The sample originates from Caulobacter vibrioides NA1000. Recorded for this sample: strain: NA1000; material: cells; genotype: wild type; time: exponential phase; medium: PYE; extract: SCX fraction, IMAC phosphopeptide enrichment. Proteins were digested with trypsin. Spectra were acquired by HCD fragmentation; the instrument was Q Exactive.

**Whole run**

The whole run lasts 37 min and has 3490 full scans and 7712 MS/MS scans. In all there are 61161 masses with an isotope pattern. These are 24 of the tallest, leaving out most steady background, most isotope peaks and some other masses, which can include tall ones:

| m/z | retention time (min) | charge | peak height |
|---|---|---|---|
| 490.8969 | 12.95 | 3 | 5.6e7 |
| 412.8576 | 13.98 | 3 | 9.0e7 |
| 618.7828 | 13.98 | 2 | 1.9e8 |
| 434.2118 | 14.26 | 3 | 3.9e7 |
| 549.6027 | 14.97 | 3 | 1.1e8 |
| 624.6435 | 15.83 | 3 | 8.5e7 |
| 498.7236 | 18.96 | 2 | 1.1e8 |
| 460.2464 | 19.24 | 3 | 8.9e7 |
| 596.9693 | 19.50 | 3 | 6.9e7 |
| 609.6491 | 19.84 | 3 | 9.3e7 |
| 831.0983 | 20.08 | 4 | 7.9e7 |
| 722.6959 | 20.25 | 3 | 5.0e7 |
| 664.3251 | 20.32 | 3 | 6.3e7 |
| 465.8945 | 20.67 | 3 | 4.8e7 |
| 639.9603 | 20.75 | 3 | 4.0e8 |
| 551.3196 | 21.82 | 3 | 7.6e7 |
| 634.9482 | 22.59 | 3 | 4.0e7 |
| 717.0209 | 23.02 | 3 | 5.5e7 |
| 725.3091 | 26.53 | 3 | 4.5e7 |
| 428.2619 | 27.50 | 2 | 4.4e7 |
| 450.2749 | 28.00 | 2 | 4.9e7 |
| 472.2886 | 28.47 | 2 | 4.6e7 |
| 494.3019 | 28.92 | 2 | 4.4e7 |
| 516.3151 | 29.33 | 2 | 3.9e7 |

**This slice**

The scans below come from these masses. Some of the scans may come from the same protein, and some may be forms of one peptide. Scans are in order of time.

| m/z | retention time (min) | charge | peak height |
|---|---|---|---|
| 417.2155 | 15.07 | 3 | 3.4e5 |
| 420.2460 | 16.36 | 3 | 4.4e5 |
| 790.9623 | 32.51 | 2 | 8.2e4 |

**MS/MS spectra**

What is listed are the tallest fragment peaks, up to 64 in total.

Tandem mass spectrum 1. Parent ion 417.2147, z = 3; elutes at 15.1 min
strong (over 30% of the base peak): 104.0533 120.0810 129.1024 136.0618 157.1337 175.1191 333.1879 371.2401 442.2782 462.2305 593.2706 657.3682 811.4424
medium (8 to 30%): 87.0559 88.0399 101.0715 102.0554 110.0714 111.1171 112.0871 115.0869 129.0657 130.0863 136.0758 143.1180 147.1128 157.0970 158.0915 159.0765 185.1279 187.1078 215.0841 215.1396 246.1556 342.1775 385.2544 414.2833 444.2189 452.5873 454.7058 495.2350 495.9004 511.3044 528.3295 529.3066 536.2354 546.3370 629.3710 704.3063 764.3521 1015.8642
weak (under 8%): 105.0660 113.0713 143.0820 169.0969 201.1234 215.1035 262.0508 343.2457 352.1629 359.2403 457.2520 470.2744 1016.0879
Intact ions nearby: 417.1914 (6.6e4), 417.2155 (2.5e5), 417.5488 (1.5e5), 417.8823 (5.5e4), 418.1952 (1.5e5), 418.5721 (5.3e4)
Candidates, best first:
* RTIASQMESAR: confident
Ion assignments: [(175.1191, "y1"), (462.2305, "y4"), (593.2706, "y5"), (442.2782, "b4"), (104.0533, "Imm-M"), (333.1879, "y3"), (657.3682, "b6"), (371.2401, "b3"), (101.0715, "Imm-Q"), (102.0554, "Imm-E"), (529.3066, "b5"), (158.0915, "y1-NH3"), (414.2833, "a4"), (704.3063, "y6-NH3"), (444.2189, "y4-H2O"), (629.3710, "a6"), (246.1556, "y2"), (112.0871, "Imm-R-NH3"), (352.1629, "y6-H2O++"), (343.2457, "a3")]

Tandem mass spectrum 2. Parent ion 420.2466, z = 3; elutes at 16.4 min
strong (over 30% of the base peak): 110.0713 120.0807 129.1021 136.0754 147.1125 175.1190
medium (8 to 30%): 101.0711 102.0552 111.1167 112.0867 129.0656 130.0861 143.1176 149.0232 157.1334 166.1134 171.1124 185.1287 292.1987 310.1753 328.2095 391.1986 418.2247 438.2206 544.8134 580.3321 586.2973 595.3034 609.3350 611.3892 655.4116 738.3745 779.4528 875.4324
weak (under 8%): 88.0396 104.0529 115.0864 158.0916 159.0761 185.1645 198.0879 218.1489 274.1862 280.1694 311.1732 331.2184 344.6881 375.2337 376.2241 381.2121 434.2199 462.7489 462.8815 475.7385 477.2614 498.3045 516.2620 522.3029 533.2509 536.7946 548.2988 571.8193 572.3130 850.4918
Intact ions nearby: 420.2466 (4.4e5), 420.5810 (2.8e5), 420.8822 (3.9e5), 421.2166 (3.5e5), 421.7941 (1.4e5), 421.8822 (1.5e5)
Candidates, best first:
* VAVRQPNLAYK: confident
Ion assignments: [(129.1021, "y1-H2O"), (136.0754, "Imm-Y"), (147.1125, "y1"), (130.0861, "y1-NH3"), (143.1176, "a2"), (580.3321, "y10++"), (544.8134, "y9++"), (310.1753, "y2"), (171.1124, "b2"), (101.0711, "Imm-Q"), (112.0867, "Imm-R-NH3"), (344.6881, "y6-NH3++"), (548.2988, "b10-NH3++"), (381.2121, "y3"), (571.8193, "y10-NH3++")]
Further peaks fit a co-eluting peptide: AGTGVHESFTVR/3 at m/z 420.88, with b2 129.0656, y1 175.1190, y2 274.1862, y3 375.2337, y4 522.3029, y5 609.3350, y6 738.3745, y7 875.4324

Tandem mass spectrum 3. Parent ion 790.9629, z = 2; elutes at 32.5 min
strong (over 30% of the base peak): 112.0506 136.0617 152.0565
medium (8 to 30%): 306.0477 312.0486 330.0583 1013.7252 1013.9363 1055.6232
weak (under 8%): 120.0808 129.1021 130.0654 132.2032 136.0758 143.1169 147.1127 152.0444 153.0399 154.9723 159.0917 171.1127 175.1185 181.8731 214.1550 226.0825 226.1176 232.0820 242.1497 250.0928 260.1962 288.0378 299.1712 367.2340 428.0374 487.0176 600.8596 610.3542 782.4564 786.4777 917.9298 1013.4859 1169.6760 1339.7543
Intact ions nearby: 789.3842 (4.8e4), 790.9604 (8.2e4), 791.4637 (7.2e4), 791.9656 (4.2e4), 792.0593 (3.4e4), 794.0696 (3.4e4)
Candidates, best first:
* QLGLNPATGLAVWLK: confident
Ion assignments: [(1055.6232, "y10"), (214.1550, "a2"), (242.1497, "b2"), (299.1712, "b3"), (159.0917, "Imm-W"), (1169.6760, "y11"), (260.1962, "y2"), (147.1127, "y1"), (129.1021, "y1-H2O")]

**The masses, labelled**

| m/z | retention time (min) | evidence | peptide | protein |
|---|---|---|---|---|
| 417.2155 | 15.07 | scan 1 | RTIASQMESAR | topA |
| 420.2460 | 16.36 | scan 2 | VAVRQPNLAYK | NADH-ubiquinone oxidoreductase subunit (A0A0H3CCA7) |
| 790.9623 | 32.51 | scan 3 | QLGLNPATGLAVWLK | topA |

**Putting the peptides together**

- Scans 1 and 3: 2 peptides of DNA topoisomerase 1 (topA, A0A0H3CA12). These scans cover residues 380-390 and 647-661 of its 899 residues.